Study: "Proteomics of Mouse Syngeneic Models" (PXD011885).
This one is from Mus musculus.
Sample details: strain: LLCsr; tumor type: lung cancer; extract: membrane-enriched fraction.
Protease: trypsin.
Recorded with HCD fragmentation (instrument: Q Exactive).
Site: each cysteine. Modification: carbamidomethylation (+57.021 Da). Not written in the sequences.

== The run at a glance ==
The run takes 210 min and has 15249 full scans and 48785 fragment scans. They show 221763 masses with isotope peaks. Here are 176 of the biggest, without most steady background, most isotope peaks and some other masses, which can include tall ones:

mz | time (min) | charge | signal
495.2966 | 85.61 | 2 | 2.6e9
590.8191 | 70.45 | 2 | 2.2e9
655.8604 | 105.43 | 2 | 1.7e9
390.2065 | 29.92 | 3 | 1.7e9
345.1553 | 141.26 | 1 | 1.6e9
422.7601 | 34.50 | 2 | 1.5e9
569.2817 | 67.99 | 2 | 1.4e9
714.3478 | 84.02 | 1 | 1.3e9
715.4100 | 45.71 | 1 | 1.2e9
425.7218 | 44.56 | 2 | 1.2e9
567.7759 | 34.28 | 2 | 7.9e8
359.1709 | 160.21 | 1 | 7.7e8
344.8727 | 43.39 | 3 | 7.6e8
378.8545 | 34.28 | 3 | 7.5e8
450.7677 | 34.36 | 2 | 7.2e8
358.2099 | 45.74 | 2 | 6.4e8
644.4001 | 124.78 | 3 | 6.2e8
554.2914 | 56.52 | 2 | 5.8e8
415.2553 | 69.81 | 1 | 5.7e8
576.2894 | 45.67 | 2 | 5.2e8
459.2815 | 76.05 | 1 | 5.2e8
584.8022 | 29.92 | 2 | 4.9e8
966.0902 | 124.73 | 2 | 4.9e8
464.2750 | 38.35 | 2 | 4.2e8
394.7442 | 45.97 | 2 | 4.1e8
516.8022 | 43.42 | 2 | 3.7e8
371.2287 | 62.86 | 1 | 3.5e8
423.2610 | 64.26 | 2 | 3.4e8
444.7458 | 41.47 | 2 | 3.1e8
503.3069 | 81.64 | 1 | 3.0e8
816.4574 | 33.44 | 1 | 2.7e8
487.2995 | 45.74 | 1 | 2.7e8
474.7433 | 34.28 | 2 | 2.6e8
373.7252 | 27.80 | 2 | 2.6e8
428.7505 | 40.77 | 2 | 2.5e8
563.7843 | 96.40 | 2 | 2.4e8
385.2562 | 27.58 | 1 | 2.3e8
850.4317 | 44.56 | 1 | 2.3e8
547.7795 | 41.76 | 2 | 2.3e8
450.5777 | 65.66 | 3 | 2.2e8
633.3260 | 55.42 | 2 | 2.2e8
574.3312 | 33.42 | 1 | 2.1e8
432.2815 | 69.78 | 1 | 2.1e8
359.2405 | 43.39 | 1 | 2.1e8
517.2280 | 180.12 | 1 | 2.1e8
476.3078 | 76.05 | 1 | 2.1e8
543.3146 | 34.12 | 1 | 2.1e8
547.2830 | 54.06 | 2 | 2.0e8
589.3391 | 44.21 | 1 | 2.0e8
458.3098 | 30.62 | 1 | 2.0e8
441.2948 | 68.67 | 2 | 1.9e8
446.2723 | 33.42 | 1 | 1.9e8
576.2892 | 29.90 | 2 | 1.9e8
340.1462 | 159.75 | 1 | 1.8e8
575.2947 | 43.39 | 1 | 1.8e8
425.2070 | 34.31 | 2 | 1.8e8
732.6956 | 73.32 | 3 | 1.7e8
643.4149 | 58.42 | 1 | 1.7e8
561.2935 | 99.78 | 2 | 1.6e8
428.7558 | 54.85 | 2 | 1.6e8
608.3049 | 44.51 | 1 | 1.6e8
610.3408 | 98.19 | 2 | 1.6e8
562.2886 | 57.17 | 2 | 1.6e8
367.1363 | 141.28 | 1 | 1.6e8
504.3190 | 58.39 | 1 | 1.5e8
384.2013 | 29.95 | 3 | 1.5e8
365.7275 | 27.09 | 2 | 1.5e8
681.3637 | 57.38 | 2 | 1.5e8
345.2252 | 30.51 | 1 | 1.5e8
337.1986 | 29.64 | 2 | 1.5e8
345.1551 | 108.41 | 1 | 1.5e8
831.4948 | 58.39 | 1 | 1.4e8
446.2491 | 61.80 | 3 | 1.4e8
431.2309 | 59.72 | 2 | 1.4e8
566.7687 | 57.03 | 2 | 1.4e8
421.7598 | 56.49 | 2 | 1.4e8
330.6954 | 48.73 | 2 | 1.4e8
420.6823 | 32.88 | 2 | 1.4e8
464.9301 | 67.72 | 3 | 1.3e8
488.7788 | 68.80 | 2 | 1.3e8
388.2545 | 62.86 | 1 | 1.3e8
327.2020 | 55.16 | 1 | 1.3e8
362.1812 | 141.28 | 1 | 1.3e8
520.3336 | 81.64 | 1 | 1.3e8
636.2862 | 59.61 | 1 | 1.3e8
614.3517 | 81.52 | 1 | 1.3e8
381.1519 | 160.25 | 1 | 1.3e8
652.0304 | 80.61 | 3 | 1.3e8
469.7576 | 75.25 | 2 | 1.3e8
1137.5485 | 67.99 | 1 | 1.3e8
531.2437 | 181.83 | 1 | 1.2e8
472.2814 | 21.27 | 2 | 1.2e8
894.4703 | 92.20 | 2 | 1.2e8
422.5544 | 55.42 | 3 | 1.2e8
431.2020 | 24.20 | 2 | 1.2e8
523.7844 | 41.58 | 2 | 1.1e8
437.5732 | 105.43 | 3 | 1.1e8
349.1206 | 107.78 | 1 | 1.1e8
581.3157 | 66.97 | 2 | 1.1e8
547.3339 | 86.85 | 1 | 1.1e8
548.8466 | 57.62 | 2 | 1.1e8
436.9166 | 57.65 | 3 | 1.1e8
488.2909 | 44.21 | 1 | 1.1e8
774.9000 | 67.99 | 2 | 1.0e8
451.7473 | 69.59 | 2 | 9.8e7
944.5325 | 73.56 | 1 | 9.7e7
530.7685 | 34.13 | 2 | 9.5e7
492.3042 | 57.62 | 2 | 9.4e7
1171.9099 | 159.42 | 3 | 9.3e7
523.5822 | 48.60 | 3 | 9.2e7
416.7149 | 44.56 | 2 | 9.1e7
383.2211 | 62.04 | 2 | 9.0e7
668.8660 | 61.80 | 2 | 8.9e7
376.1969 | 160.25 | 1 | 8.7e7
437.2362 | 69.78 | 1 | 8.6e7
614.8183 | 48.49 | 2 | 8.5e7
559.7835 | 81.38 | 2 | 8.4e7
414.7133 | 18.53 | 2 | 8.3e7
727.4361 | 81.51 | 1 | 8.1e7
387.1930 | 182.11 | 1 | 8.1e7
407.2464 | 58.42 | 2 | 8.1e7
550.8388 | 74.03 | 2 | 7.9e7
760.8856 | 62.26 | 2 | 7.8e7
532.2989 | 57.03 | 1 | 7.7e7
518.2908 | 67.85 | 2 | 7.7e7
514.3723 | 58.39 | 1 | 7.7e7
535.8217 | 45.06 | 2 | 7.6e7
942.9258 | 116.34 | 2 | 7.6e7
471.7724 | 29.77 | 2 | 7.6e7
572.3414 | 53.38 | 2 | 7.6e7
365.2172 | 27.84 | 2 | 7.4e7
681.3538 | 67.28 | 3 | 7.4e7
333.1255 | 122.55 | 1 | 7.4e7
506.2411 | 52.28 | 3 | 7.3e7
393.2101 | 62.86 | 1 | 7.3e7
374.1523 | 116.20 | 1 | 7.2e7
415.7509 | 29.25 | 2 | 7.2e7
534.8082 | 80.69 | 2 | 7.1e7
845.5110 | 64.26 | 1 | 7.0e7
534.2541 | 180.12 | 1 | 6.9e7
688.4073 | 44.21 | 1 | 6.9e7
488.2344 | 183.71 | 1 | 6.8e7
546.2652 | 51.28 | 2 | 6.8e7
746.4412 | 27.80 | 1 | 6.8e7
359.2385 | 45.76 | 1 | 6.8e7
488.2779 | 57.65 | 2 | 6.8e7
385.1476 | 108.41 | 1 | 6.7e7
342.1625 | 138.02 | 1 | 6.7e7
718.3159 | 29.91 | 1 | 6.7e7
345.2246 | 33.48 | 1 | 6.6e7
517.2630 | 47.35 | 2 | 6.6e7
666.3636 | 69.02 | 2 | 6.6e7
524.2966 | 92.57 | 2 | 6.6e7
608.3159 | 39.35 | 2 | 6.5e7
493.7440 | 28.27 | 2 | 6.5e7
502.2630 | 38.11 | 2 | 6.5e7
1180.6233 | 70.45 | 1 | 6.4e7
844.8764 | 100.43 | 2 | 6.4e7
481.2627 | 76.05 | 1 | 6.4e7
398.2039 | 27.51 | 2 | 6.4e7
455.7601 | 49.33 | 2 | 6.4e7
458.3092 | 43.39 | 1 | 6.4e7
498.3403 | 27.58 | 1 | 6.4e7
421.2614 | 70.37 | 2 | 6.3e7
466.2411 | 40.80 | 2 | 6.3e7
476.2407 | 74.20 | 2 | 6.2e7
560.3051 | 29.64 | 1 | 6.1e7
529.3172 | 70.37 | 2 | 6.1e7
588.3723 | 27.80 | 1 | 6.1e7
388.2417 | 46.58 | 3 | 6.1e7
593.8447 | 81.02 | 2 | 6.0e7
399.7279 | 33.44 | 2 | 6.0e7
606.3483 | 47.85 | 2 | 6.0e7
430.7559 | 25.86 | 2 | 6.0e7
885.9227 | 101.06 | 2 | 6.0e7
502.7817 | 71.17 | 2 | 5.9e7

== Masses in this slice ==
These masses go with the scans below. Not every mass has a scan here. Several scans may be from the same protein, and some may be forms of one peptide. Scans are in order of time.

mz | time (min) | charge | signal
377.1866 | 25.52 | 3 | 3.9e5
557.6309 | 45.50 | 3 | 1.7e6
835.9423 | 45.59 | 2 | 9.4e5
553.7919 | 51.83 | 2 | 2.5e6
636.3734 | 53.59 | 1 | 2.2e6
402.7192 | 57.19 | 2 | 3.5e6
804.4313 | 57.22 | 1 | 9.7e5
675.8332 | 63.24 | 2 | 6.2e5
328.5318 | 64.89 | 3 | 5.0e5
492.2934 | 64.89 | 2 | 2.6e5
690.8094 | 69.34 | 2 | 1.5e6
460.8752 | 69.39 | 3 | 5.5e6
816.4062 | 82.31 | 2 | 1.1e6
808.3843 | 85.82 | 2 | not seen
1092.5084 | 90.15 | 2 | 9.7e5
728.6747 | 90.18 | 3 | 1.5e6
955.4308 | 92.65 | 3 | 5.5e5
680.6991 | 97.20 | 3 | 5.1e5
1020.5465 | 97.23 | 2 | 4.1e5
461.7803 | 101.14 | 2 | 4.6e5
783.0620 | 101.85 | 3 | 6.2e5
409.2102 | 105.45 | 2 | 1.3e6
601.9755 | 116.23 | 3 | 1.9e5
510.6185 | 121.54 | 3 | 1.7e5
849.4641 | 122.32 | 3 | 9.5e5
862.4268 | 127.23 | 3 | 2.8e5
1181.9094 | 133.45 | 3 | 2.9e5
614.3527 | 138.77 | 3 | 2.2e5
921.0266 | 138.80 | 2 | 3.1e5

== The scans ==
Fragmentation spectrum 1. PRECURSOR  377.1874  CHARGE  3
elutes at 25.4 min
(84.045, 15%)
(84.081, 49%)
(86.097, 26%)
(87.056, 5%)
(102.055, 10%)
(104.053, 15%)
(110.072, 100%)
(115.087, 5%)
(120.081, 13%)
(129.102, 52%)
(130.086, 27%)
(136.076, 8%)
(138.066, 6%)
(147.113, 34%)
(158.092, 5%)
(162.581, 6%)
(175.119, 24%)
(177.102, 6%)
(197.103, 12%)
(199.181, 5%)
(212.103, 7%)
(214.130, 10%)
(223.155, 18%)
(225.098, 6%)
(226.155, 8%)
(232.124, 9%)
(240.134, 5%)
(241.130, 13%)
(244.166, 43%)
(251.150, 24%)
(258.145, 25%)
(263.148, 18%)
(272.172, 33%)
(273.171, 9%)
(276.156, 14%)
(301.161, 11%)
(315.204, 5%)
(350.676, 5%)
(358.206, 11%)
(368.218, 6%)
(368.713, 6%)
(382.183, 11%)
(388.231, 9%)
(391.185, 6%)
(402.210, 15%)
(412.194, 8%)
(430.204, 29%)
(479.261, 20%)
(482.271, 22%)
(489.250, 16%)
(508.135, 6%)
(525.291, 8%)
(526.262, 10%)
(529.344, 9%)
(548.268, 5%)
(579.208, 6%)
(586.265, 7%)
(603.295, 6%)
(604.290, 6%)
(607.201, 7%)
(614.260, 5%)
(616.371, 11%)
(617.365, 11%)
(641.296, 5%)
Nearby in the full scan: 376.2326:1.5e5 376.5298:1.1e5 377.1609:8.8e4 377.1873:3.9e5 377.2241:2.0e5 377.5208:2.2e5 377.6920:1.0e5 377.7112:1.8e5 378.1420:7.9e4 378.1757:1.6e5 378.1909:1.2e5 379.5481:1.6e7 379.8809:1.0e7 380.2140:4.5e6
Peptide: GRSEPNMNPK [very high, 99%]
From: Myoferlin (Myof, Q69ZN7)
Assignments:
y1: 147.113
y2: 244.166
y3: 358.206
y4: 489.250
y5: 603.295
y6²⁺: 350.676
b2: 214.130
b3: 301.161
b4: 430.204
b6: 641.296
y1-H2O: 129.102
y1-NH3: 130.086
y2-H2O: 226.155
y5-NH3: 586.265
b2-NH3: 197.103
b4-H2O: 412.194
a3: 273.171
a4: 402.210
imm. E-H2O: 84.045
imm. K-NH3: 84.081
imm. N: 87.056
imm. E: 102.055
imm. M: 104.053

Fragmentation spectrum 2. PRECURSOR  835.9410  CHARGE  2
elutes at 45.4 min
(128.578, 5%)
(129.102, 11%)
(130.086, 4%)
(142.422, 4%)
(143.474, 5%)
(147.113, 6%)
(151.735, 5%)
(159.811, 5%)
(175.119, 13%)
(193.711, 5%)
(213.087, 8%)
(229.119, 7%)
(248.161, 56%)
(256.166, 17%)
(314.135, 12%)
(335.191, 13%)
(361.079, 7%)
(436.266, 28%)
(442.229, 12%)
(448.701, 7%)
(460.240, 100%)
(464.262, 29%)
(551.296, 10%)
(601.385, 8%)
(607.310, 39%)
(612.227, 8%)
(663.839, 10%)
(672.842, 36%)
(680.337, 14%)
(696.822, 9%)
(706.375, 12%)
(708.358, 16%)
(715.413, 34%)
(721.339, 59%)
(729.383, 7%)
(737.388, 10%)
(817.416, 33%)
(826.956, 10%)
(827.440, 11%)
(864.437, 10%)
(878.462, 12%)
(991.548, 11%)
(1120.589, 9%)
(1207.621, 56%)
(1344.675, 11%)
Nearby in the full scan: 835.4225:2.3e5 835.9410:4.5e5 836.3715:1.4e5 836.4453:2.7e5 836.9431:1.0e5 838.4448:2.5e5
Peptide: AALAHSEIATTQAASTK [very high, 99%]
From: Plectin (Plec, Q9QXS1)
Assignments:
y1: 147.113
y2: 248.161
y3: 335.191
y7: 706.375
y9: 878.462
y10: 991.548
y11: 1120.589
y12: 1207.621
y13: 1344.675
y13²⁺: 672.842
y14²⁺: 708.358
b3: 256.166
b5: 464.262
b6: 551.296
b7: 680.337
y1-H2O: 129.102
y1-NH3: 130.086
y5-NH3: 460.240
y13-H2O²⁺: 663.839
a5: 436.266

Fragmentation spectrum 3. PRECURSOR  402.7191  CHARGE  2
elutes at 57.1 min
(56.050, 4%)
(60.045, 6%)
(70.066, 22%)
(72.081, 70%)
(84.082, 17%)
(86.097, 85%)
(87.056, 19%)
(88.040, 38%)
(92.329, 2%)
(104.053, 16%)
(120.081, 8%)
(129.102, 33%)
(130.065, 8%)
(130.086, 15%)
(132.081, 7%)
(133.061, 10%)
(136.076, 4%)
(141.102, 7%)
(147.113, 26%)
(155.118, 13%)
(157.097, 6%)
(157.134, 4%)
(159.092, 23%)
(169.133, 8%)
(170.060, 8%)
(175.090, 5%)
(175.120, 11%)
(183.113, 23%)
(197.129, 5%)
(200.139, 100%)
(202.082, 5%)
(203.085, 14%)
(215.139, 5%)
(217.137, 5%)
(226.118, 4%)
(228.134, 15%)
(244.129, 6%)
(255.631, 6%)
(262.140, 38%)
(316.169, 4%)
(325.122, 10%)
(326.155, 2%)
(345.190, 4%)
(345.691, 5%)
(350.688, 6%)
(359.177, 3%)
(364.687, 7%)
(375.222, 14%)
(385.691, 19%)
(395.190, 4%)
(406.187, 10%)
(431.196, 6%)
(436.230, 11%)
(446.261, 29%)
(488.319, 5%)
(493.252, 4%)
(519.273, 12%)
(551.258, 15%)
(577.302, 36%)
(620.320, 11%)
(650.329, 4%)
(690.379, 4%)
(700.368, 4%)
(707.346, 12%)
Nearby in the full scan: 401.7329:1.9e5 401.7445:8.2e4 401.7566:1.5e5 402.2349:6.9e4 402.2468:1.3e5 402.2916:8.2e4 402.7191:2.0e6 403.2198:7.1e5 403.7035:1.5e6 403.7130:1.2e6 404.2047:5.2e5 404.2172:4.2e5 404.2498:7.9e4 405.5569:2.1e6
Peptide: NLMALDK [very high, 99%]
From: Myoferlin (Myof, Q69ZN7)
Assignments:
y1: 147.113
y2: 262.140
y3: 375.222
y4: 446.261
y5: 577.302
y6: 690.379
b2: 228.134
b3: 359.177
y1-H2O: 129.102
y1-NH3: 130.086
y2-H2O: 244.129
a1: 87.056
a2: 200.139
int(MA-CO): 175.090
int(MA): 203.085
int(LMA): 316.169
int(MALD): 431.196
imm. K-NH3: 84.082
imm. L/I: 86.097
imm. D: 88.040
imm. M: 104.053

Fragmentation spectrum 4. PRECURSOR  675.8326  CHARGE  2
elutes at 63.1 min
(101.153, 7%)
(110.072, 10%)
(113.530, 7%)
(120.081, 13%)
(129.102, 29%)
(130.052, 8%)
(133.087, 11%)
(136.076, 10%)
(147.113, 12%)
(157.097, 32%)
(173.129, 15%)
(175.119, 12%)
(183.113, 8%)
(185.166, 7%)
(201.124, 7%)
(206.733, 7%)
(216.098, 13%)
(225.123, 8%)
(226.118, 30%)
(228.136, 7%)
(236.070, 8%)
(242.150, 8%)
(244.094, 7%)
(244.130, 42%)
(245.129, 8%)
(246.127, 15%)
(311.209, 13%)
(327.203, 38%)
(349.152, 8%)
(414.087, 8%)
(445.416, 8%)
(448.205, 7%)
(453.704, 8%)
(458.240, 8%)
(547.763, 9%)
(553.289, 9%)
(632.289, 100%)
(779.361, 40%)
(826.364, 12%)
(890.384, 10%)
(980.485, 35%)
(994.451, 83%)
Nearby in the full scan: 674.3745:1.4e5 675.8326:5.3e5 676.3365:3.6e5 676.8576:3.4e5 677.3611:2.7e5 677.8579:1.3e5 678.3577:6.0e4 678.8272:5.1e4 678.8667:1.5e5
Peptide: VGSLSQFPSGEDK [very high, 99%]
From: Nuclear receptor coactivator 4 (Ncoa4, Q5U4H9)
Assignments:
y1: 147.113
y4: 448.205
y6: 632.289
y7: 779.361
y9: 994.451
b2: 157.097
b3: 244.130
y8-NH3: 890.384
b3-H2O: 226.118
a2: 129.102
int(SL-CO): 173.129
int(SL-H2O): 183.113
int(SL): 201.124
int(SQ): 216.098
int(FP): 245.129
imm. F: 120.081

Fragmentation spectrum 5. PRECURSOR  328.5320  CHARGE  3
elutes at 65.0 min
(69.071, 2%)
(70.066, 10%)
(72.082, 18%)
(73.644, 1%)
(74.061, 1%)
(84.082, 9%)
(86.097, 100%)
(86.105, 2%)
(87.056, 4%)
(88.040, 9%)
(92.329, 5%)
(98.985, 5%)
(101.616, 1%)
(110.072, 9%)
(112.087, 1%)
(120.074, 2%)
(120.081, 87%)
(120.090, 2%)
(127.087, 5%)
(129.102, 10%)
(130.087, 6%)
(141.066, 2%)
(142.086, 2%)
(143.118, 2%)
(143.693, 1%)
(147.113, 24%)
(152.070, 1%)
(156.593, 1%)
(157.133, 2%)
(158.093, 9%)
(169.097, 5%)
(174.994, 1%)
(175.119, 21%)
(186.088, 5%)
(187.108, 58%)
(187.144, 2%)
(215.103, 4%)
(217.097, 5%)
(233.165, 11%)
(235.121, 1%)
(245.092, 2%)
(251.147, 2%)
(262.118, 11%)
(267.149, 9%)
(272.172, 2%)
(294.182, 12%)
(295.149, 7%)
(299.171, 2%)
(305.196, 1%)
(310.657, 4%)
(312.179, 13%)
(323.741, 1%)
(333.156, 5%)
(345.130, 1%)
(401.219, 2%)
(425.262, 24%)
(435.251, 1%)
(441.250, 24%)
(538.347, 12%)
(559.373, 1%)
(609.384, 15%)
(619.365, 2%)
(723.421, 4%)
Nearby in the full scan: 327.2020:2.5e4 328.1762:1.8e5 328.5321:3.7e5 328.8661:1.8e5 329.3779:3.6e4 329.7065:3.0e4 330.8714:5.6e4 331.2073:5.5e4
Peptide: LFNAIIHR [very high, 99%]
From: Plectin (Plec, Q9QXS1)
Assignments:
y1: 175.119
y2: 312.179
y2²⁺: 156.593
y3: 425.262
y4: 538.347
y5: 609.384
y5²⁺: 305.196
y6: 723.421
y1-NH3: 158.093
y2-NH3: 295.149
a2: 233.165
int(NA): 186.088
int(FN): 262.118
int(NAI): 299.171
int(FNA): 333.156
imm. L/I: 86.097
imm. N: 87.056
imm. H: 110.072
imm. R-NH3: 112.087
imm. F: 120.081

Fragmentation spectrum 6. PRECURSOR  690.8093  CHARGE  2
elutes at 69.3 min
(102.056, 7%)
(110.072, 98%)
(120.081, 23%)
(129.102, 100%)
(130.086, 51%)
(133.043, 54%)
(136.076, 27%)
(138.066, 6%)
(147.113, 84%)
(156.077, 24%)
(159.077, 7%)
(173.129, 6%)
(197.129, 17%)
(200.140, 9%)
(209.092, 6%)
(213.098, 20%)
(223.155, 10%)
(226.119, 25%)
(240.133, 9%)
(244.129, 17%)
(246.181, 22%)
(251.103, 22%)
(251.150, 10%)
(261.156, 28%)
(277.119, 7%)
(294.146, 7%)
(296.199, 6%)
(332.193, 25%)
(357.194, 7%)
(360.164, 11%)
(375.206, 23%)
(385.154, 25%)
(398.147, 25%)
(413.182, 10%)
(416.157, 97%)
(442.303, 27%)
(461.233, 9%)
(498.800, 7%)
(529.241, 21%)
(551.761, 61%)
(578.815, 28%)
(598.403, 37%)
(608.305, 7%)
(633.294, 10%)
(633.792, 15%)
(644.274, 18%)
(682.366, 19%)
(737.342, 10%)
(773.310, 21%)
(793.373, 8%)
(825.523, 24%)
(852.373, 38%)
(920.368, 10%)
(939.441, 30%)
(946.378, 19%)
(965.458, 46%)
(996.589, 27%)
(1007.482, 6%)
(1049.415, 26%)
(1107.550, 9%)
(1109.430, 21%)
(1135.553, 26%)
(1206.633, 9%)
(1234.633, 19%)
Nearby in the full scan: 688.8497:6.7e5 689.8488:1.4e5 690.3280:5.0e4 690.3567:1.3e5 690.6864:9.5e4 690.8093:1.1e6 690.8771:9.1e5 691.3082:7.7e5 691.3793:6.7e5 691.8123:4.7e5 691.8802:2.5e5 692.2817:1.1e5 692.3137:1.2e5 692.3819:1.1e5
Peptide: DYHLDEFEANK [very high, 99%]
From: Myoferlin (Myof, Q69ZN7)
Assignments:
y1: 147.113
y2: 261.156
y3: 332.193
y4: 461.233
y5: 608.305
y6: 737.342
y7: 852.373
y8: 965.458
y9²⁺: 551.761
y10²⁺: 633.294
b3: 416.157
b4: 529.241
b5: 644.274
b6: 773.310
b8: 1049.415
y1-H2O: 129.102
y1-NH3: 130.086
y2-NH3: 244.129
b3-H2O: 398.147
a2: 251.103
int(HL-CO): 223.155
int(HL): 251.150
int(EF): 277.119
imm. E: 102.056
imm. H: 110.072
imm. F: 120.081
imm. Y: 136.076

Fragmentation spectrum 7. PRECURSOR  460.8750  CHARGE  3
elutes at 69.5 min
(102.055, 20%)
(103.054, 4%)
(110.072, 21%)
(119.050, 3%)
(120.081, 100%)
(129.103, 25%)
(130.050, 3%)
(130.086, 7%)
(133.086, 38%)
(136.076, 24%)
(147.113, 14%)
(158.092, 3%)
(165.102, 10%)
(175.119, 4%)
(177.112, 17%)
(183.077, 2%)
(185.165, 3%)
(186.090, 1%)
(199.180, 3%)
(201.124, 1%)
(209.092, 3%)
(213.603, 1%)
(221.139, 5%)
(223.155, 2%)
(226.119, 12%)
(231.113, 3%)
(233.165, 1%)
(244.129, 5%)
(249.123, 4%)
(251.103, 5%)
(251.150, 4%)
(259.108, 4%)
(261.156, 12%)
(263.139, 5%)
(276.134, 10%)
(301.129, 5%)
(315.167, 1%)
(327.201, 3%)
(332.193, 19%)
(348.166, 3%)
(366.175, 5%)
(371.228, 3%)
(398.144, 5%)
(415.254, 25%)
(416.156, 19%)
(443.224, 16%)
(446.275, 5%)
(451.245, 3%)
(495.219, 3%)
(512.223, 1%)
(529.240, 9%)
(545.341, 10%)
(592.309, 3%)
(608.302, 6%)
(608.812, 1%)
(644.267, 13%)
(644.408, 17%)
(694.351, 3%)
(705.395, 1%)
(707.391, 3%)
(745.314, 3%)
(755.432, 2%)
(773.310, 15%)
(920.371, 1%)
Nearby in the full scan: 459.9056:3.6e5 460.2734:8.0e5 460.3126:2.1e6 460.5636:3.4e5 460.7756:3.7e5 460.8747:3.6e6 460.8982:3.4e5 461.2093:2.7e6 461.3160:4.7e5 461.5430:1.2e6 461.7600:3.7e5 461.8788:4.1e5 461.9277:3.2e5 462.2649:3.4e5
Same neutral mass as scan 6, in a different charge state and at about the same time. Recurring here: that scan's b3, b4, b5, b6, y1, y2, y3 and y5.
Peptide: DYHLDEFEANK [very high, 99%]
From: Myoferlin (Myof, Q69ZN7)
Assignments:
y1: 147.113
y2: 261.156
y3: 332.193
y5: 608.302
b3: 416.156
b4: 529.240
b5: 644.267
b6: 773.310
b7: 920.371
y1-H2O: 129.103
y1-NH3: 130.086
y2-NH3: 244.129
y3-NH3: 315.167
y4-H2O: 443.224
b3-H2O: 398.144
a2: 251.103
a6: 745.314
int(HL-CO): 223.155
int(HL): 251.150
int(YH): 301.129
int(HLD): 366.175
int(HLDE): 495.219
imm. E: 102.055
imm. H: 110.072
imm. F: 120.081
imm. Y: 136.076

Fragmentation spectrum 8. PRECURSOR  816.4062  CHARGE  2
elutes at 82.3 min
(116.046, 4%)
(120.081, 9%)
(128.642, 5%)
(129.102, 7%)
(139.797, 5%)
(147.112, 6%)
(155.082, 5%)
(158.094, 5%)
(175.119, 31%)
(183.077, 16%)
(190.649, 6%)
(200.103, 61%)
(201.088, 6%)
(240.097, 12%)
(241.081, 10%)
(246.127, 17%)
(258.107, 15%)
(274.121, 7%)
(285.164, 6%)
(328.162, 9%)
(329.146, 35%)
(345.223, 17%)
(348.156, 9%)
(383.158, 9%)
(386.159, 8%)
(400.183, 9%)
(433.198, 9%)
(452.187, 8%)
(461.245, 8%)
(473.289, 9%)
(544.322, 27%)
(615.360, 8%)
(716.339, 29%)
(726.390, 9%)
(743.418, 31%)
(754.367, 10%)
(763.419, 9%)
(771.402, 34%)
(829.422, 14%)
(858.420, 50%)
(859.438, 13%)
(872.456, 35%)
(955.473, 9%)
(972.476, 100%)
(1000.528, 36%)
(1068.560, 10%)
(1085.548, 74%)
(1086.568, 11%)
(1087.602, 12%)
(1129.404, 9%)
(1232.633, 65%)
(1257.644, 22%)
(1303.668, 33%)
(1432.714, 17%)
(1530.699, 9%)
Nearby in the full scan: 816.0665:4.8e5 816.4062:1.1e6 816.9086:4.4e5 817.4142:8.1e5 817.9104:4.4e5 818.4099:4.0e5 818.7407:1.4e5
Peptide: AQEAFLNSPLQEER [very high, 99%]
From: Nuclear receptor coactivator 4 (Ncoa4, Q5U4H9)
Assignments:
y1: 175.119
y3: 433.198
y6: 771.402
y7: 858.420
y8: 972.476
y9: 1085.548
y10: 1232.633
y11: 1303.668
y12: 1432.714
b2: 200.103
b3: 329.146
b4: 400.183
y1-NH3: 158.094
y6-NH3: 754.367
b2-NH3: 183.077
b4-NH3: 383.158
int(EA): 201.088
int(QE-H2O): 240.097
int(QE): 258.107
int(EAF): 348.156
imm. F: 120.081

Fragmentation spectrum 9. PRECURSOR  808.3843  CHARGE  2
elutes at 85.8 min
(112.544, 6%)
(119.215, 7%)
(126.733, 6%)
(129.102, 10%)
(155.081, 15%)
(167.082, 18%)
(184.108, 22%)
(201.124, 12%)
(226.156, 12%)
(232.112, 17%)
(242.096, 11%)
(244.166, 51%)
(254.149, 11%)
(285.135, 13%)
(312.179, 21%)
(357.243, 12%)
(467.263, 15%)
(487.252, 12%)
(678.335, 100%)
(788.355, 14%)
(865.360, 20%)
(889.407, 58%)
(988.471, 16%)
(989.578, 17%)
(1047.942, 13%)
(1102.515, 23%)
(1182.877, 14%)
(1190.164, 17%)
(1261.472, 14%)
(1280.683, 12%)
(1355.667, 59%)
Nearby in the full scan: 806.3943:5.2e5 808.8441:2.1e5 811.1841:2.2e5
Peptide: no peptide assigned

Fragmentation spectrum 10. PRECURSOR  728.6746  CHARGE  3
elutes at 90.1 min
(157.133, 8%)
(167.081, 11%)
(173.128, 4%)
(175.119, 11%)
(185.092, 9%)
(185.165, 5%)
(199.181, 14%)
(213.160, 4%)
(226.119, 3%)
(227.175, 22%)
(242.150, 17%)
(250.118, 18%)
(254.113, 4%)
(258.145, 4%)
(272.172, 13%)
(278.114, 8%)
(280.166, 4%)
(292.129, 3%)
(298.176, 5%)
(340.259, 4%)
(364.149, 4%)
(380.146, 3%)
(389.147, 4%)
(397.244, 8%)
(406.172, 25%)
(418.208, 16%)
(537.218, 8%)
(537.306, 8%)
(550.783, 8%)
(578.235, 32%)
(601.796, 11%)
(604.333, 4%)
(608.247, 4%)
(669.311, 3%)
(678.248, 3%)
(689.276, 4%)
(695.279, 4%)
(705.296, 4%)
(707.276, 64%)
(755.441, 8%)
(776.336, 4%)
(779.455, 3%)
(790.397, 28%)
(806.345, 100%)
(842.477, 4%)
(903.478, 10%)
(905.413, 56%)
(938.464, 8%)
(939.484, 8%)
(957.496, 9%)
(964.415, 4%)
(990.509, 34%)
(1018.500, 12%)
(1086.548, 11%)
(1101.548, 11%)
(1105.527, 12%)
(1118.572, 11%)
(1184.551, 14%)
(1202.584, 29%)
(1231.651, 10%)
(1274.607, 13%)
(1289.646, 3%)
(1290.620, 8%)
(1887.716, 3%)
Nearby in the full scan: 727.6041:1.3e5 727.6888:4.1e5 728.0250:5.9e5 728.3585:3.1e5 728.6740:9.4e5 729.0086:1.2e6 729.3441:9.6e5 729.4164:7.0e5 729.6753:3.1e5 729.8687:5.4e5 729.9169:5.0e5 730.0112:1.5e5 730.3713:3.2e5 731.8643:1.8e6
Peptide: NYQMASVTSPSLVVECGGER [very high, 99%]
From: Myoferlin (Myof, Q69ZN7)
Assignments:
y1: 175.119
y4: 418.208
y5: 578.235
y6: 707.276
y7: 806.345
y8: 905.413
y9: 1018.500
y10: 1105.527
y11: 1202.584
y11²⁺: 601.796
b2: 278.114
b3: 406.172
b4: 537.218
b5: 608.247
b6: 695.279
b3-NH3: 389.147
b6-NH3: 678.248
b7-H2O: 776.336
b9-H2O: 964.415
a2: 250.118
int(SP-H2O): 167.081
int(SP): 185.092
int(LV-CO): 185.165
int(LV): 213.160
int(ASV): 258.145
int(PSL-H2O): 280.166
int(YQ): 292.129
int(PSL): 298.176
int(PSLV): 397.244
Another precursor seems to contribute: LLLQSIGETNIEK (2+), giving b2 227.175, b3 340.259, y5 604.333, y7 790.397, y8 903.478, y9 990.509, y10 1118.572, y11 1231.651

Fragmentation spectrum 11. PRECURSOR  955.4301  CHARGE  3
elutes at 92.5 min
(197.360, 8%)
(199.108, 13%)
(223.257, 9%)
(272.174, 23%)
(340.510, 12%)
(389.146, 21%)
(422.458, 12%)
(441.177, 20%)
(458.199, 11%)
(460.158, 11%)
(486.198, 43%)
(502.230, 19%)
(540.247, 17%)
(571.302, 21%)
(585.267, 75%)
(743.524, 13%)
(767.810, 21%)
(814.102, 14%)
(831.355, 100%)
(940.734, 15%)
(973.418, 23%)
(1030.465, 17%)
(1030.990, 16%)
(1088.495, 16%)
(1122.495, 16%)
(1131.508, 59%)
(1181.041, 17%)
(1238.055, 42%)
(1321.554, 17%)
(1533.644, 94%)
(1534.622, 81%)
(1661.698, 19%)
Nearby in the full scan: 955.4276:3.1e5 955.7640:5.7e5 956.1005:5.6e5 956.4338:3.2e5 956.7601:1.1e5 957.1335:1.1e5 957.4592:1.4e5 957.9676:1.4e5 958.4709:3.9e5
Peptide: EPYNVSDWLVKPDSCTNCQGNQPR [high, 90%]
From: Nuclear receptor coactivator 4 (Ncoa4, Q5U4H9)
Assignments:
y2: 272.174
y5: 571.302
y8: 973.418
y11: 1321.554
y13: 1533.644
y14: 1661.698
y14²⁺: 831.355
y17²⁺: 1030.465
y19²⁺: 1131.508
y20²⁺: 1181.041
y21²⁺: 1238.055
y19-H2O²⁺: 1122.495
b4-H2O: 486.198
b5-H2O: 585.267
a2: 199.108
int(SDW): 389.146
int(NCQG): 460.158
int(SDWL): 502.230

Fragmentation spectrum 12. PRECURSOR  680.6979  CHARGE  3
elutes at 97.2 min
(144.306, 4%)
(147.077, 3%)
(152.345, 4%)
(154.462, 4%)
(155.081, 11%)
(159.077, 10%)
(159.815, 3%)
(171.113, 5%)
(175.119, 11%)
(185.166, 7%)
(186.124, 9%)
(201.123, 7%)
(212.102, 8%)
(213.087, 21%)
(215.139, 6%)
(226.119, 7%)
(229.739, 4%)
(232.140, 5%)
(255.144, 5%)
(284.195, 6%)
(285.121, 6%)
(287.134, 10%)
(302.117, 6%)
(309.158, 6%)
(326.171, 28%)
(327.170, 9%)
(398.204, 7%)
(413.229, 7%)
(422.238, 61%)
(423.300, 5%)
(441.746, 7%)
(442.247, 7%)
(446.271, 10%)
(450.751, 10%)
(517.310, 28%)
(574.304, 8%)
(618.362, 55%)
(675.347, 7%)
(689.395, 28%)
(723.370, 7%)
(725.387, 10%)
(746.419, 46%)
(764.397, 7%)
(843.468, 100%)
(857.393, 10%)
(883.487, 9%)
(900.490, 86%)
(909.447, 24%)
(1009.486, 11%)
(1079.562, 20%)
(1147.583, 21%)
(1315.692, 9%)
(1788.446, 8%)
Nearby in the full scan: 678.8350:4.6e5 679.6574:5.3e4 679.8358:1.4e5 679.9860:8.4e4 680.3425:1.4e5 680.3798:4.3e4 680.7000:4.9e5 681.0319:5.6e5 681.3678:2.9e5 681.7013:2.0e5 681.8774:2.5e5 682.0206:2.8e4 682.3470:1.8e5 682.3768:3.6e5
Peptide: TGQPDLLGSGTLGPGATATLGR [very high, 99%]
From: Protein eva-1 homolog B (Eva1b, Q8K2Y3)
Assignments:
y1: 175.119
y2: 232.140
y4: 446.271
y5: 517.310
y6: 618.362
y7: 689.395
y8: 746.419
y9: 843.468
y9²⁺: 422.238
y10: 900.490
y10²⁺: 450.751
y15: 1315.692
b2: 159.077
b3: 287.134
b7: 725.387
y9-H2O²⁺: 413.229
y10-H2O²⁺: 441.746
b8-H2O: 764.397
b11-H2O: 1009.486
int(GP): 155.081
int(LG): 171.113
int(GPG): 212.102
int(PD): 213.087
int(TL): 215.139
int(QP): 226.119
int(LLG): 284.195
int(PDL): 326.171
int(PGATA): 398.204
y10-H2O²⁺+i: 442.247

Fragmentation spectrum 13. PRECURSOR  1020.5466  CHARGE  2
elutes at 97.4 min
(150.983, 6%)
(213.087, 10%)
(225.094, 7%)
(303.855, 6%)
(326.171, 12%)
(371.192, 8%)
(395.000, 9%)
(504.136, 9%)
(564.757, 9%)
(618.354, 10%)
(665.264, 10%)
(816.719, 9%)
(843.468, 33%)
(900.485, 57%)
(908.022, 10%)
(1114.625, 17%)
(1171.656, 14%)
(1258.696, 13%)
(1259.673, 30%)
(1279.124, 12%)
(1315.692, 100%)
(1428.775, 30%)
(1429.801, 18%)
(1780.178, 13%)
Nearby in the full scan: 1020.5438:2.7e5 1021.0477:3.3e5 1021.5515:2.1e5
The same neutral mass as scan 12, at another charge and at about the same time. Recurring here: scan 12's y6, y9, y10 and y15.
Peptide: TGQPDLLGSGTLGPGATATLGR [high, 90%]
From: Protein eva-1 homolog B (Eva1b, Q8K2Y3)
Assignments:
y6: 618.354
y9: 843.468
y10: 900.485
y12: 1114.625
y13: 1171.656
y14: 1258.696
y15: 1315.692
y16: 1428.775
int(PD): 213.087
int(PDL): 326.171

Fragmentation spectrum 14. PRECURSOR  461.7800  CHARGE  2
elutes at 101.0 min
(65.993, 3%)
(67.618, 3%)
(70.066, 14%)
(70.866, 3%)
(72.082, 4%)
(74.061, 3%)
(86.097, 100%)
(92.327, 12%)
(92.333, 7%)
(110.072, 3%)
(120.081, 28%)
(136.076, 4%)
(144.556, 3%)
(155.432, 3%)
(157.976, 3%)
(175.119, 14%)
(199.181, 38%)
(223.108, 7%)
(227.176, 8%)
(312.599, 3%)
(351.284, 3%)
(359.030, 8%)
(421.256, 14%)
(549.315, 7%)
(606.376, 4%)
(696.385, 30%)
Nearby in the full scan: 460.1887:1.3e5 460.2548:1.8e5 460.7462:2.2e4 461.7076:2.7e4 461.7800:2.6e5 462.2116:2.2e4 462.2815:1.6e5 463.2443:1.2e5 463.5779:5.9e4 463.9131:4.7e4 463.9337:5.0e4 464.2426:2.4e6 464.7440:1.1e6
Peptide: LLFQVFR [high, 95%]
From: Nuclear receptor coactivator 4 (Ncoa4, Q5U4H9)
Assignments:
y1: 175.119
y3: 421.256
y4: 549.315
y5: 696.385
b2: 227.176
a2: 199.181
imm. V: 72.082
imm. L/I: 86.097
imm. F: 120.081

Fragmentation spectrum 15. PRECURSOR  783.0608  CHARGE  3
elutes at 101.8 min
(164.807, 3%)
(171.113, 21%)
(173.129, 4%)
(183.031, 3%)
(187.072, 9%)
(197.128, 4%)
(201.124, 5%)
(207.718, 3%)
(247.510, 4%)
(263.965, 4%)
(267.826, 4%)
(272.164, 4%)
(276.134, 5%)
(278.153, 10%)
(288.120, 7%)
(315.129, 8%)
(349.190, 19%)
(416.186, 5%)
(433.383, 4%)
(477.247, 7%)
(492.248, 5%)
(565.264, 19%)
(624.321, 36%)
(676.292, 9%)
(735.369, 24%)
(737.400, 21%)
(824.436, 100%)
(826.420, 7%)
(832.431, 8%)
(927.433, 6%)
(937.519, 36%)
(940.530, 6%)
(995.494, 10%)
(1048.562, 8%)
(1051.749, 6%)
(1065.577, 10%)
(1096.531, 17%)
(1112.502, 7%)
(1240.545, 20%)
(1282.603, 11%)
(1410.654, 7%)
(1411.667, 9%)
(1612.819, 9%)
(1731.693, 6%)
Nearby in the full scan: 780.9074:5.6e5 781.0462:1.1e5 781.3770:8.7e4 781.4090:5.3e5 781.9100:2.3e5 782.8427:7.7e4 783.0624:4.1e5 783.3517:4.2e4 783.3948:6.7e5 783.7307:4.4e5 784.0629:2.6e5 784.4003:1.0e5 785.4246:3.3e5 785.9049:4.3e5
Peptide: AVTGYKDPYTGEQISLFQAMK [very high, 99%]
From: Plectin (Plec, Q9QXS1)
Assignments:
y2: 278.153
y3: 349.190
y4: 477.247
y5: 624.321
y6: 737.400
y7: 824.436
y8: 937.519
y9: 1065.577
y14: 1612.819
b2: 171.113
b3: 272.164
b5: 492.248
b7: 735.369
b8: 832.431
b9: 995.494
b10: 1096.531
b12: 1282.603
b13: 1410.654
y9-NH3: 1048.562
int(VT-CO): 173.129
int(GE): 187.072
int(VT): 201.124
int(FQ): 276.134
int(TGE): 288.120
int(GEQ): 315.129
int(PYTGEQ): 676.292
b13+i: 1411.667

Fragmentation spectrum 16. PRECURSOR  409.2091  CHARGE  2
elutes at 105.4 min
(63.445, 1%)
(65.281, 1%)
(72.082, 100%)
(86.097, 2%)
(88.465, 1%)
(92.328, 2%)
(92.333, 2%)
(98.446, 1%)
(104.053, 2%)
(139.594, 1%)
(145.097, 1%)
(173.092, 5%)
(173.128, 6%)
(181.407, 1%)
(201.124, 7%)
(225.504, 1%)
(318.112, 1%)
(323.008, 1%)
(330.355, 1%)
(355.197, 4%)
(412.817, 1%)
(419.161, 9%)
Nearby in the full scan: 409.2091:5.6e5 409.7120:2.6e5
Peptide: none found

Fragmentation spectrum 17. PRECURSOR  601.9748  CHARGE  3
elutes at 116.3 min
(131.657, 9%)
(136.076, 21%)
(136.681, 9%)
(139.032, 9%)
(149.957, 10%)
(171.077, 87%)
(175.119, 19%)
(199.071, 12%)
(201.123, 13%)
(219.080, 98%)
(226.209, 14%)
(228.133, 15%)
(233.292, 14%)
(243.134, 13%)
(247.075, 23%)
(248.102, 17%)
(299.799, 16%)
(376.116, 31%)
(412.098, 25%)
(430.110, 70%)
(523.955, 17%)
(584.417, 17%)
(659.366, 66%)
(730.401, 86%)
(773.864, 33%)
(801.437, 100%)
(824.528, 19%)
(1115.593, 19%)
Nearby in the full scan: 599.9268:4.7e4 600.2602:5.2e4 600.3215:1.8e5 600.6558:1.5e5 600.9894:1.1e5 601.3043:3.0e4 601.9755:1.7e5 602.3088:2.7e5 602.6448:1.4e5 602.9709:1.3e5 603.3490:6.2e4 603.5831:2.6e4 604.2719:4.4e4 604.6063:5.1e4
Peptide: DMELLSNSLAAYAHIR [high, 90%]
From: Protein eva-1 homolog B (Eva1b, Q8K2Y3)
Assignments:
y1: 175.119
y5: 659.366
y6: 730.401
y7: 801.437
y10: 1115.593
b2: 247.075
b3: 376.116
a2: 219.080
int(LS): 201.123
int(EL): 243.134
imm. Y: 136.076

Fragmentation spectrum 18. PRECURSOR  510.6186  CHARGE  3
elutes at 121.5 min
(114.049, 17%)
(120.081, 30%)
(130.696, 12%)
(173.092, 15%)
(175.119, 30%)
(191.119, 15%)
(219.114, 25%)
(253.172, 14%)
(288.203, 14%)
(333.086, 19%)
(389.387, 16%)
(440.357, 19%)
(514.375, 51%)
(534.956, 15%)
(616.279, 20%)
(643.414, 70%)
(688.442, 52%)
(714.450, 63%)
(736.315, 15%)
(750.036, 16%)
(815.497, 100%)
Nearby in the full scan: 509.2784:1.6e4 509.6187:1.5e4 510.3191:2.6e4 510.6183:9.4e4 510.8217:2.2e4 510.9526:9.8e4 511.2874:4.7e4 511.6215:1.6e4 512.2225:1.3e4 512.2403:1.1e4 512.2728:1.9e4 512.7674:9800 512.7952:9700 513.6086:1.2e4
Peptide: ACGDVLVTAELILR [very high, 99%]
From: Myoferlin (Myof, Q69ZN7)
Assignments:
y1: 175.119
y2: 288.203
y4: 514.375
y5: 643.414
y6: 714.450
y7: 815.497
b6: 616.279
int(TA): 173.092
int(CGD): 333.086

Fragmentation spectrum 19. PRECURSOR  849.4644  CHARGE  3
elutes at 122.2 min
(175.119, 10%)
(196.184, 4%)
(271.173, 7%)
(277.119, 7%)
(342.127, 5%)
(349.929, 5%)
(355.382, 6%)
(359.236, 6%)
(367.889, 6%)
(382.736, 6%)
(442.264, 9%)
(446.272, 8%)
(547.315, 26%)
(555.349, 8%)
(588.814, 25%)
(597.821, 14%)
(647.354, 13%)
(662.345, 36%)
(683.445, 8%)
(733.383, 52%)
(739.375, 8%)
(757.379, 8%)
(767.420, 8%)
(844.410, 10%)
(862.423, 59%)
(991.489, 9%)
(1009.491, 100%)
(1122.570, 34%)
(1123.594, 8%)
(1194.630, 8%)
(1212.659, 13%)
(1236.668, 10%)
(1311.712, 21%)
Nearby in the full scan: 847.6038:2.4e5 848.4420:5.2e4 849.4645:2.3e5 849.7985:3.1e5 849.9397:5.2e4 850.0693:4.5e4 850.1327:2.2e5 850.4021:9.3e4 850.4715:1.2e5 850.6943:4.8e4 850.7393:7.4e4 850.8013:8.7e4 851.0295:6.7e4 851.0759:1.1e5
Peptide: LGSLALKPEDSTVLLFEADTSALR [very high, 99%]
From: Nuclear receptor coactivator 4 (Ncoa4, Q5U4H9)
Assignments:
y1: 175.119
y3: 359.236
y4: 446.272
y5: 547.315
y6: 662.345
y7: 733.383
y8: 862.423
y9: 1009.491
y10: 1122.570
b5: 442.264
b6: 555.349
b7: 683.445
b13: 1311.712
y2-NH3: 271.173
y8-H2O: 844.410
y9-H2O: 991.489
b12-H2O: 1194.630
b12-H2O²⁺: 597.821
b13-H2O²⁺: 647.354
int(FE): 277.119
int(PED): 342.127

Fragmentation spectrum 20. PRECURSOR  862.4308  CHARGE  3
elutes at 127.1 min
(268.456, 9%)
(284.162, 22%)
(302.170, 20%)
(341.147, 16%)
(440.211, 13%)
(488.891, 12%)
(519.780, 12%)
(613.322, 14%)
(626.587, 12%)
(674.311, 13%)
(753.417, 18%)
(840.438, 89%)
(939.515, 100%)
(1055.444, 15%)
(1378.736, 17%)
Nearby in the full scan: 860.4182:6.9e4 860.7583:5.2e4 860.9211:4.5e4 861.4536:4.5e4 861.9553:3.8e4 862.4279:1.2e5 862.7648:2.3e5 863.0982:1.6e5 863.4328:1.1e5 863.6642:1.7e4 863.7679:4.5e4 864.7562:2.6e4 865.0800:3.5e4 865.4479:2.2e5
Peptide: TSLLSELCSESPENVVSTTGFSIK [low, 60%]
From: ADP-ribosylation factor-like protein 15 (Arl15, Q8BGR6), if the peptide is right
Assignments:
y7: 753.417
y8: 840.438
y9: 939.515
y13: 1378.736
b3: 302.170
b3-H2O: 284.162
b6-H2O: 613.322
int(PEN): 341.147
int(PENV): 440.211

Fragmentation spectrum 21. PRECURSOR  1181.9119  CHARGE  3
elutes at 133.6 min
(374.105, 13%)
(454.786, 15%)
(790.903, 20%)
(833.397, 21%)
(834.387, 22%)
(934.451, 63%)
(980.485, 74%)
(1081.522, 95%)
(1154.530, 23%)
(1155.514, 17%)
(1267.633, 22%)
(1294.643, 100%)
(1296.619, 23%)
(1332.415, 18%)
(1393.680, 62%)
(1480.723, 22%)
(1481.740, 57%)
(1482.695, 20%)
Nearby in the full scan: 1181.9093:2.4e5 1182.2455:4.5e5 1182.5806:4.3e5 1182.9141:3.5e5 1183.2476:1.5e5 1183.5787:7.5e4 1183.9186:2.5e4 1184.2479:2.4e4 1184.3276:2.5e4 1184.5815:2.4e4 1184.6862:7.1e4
Peptide: LGPDDTLQGQELSTEPDGPLSVNVFTSAEELER [high, 90%]
From: Protein eva-1 homolog B (Eva1b, Q8K2Y3)
Assignments:
y7: 833.397
y8: 934.451
y9: 1081.522
y11: 1294.643
y12: 1393.680
y13: 1480.723
y18²⁺: 980.485
b11: 1154.530
b12: 1267.633

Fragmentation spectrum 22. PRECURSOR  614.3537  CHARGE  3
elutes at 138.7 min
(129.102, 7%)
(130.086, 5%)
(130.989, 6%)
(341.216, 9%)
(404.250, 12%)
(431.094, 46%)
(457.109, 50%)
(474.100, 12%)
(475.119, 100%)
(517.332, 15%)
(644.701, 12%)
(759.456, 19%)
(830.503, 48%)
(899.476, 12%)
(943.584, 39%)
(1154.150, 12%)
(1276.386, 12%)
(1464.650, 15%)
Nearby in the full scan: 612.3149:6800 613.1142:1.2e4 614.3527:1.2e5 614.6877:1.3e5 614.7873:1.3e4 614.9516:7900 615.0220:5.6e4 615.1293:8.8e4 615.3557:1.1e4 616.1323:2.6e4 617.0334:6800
Peptide: GESVQNALVLAELLSAVK [high, 90%]
From: Transmembrane protein 87A (Tmem87a, Q8BXN9)
Assignments:
y4: 404.250
y5: 517.332
y7: 759.456
y8: 830.503
y9: 943.584
y1-H2O: 129.102
y1-NH3: 130.086

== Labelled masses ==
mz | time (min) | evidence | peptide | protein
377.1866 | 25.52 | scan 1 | GRSEPNMNPK | Myof
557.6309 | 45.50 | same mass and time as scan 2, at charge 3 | AALAHSEIATTQAASTK | Plec
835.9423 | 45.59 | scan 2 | AALAHSEIATTQAASTK | Plec
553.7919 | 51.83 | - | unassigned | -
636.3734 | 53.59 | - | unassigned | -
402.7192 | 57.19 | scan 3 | NLMALDK | Myof
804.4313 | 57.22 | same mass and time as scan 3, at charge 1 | NLMALDK | Myof
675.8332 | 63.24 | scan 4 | VGSLSQFPSGEDK | Ncoa4
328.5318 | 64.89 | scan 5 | LFNAIIHR | Plec
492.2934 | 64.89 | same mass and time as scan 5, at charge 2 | LFNAIIHR | Plec
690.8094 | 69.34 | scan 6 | DYHLDEFEANK | Myof
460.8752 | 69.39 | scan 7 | DYHLDEFEANK | Myof
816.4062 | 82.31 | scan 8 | AQEAFLNSPLQEER | Ncoa4
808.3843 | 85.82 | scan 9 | unassigned | -
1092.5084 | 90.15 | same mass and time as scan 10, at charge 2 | NYQMASVTSPSLVVECGGER | Myof
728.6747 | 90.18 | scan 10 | NYQMASVTSPSLVVECGGER | Myof
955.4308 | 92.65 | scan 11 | EPYNVSDWLVKPDSCTNCQGNQPR | Ncoa4
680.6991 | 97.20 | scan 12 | TGQPDLLGSGTLGPGATATLGR | Eva1b
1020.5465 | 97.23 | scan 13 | TGQPDLLGSGTLGPGATATLGR | Eva1b
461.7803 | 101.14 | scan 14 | LLFQVFR | Ncoa4
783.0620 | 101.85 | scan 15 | AVTGYKDPYTGEQISLFQAMK | Plec
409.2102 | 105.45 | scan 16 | unassigned | -
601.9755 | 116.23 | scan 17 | DMELLSNSLAAYAHIR | Eva1b
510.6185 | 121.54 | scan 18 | ACGDVLVTAELILR | Myof
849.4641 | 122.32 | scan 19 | LGSLALKPEDSTVLLFEADTSALR | Ncoa4
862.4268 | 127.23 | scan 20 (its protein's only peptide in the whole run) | TSLLSELCSESPENVVSTTGFSIK (uncertain) | Arl15, if the peptide is right (rests on one peptide)
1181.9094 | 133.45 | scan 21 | LGPDDTLQGQELSTEPDGPLSVNVFTSAEELER | Eva1b
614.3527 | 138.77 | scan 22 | GESVQNALVLAELLSAVK | Tmem87a
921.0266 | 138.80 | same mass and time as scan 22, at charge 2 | GESVQNALVLAELLSAVK | Tmem87a

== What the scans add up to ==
- Scans 1, 3, 6, 7, 10 and 18: 5 peptides of Myoferlin (Myof, Q69ZN7). These scans cover residues 1137-1143, 1246-1259, 1305-1324, 1691-1701 and 1973-1982 of its 2048 residues.
- Scans 2, 5 and 15: 3 peptides of Plectin (Plec, Q9QXS1). These scans cover residues 340-347, 2752-2768 and 2917-2937 of its 4691 residues.
- Scans 4, 8, 11, 14 and 19: 5 peptides of Nuclear receptor coactivator 4 (Ncoa4, Q5U4H9). These scans cover residues 125-148, 336-366, 557-569 and 576-589 of its 625 residues.
- Scans 12, 13, 17 and 21: 3 peptides of Protein eva-1 homolog B (Eva1b, Q8K2Y3). These scans cover residues 7-22, 90-122 and 139-160 of its 164 residues.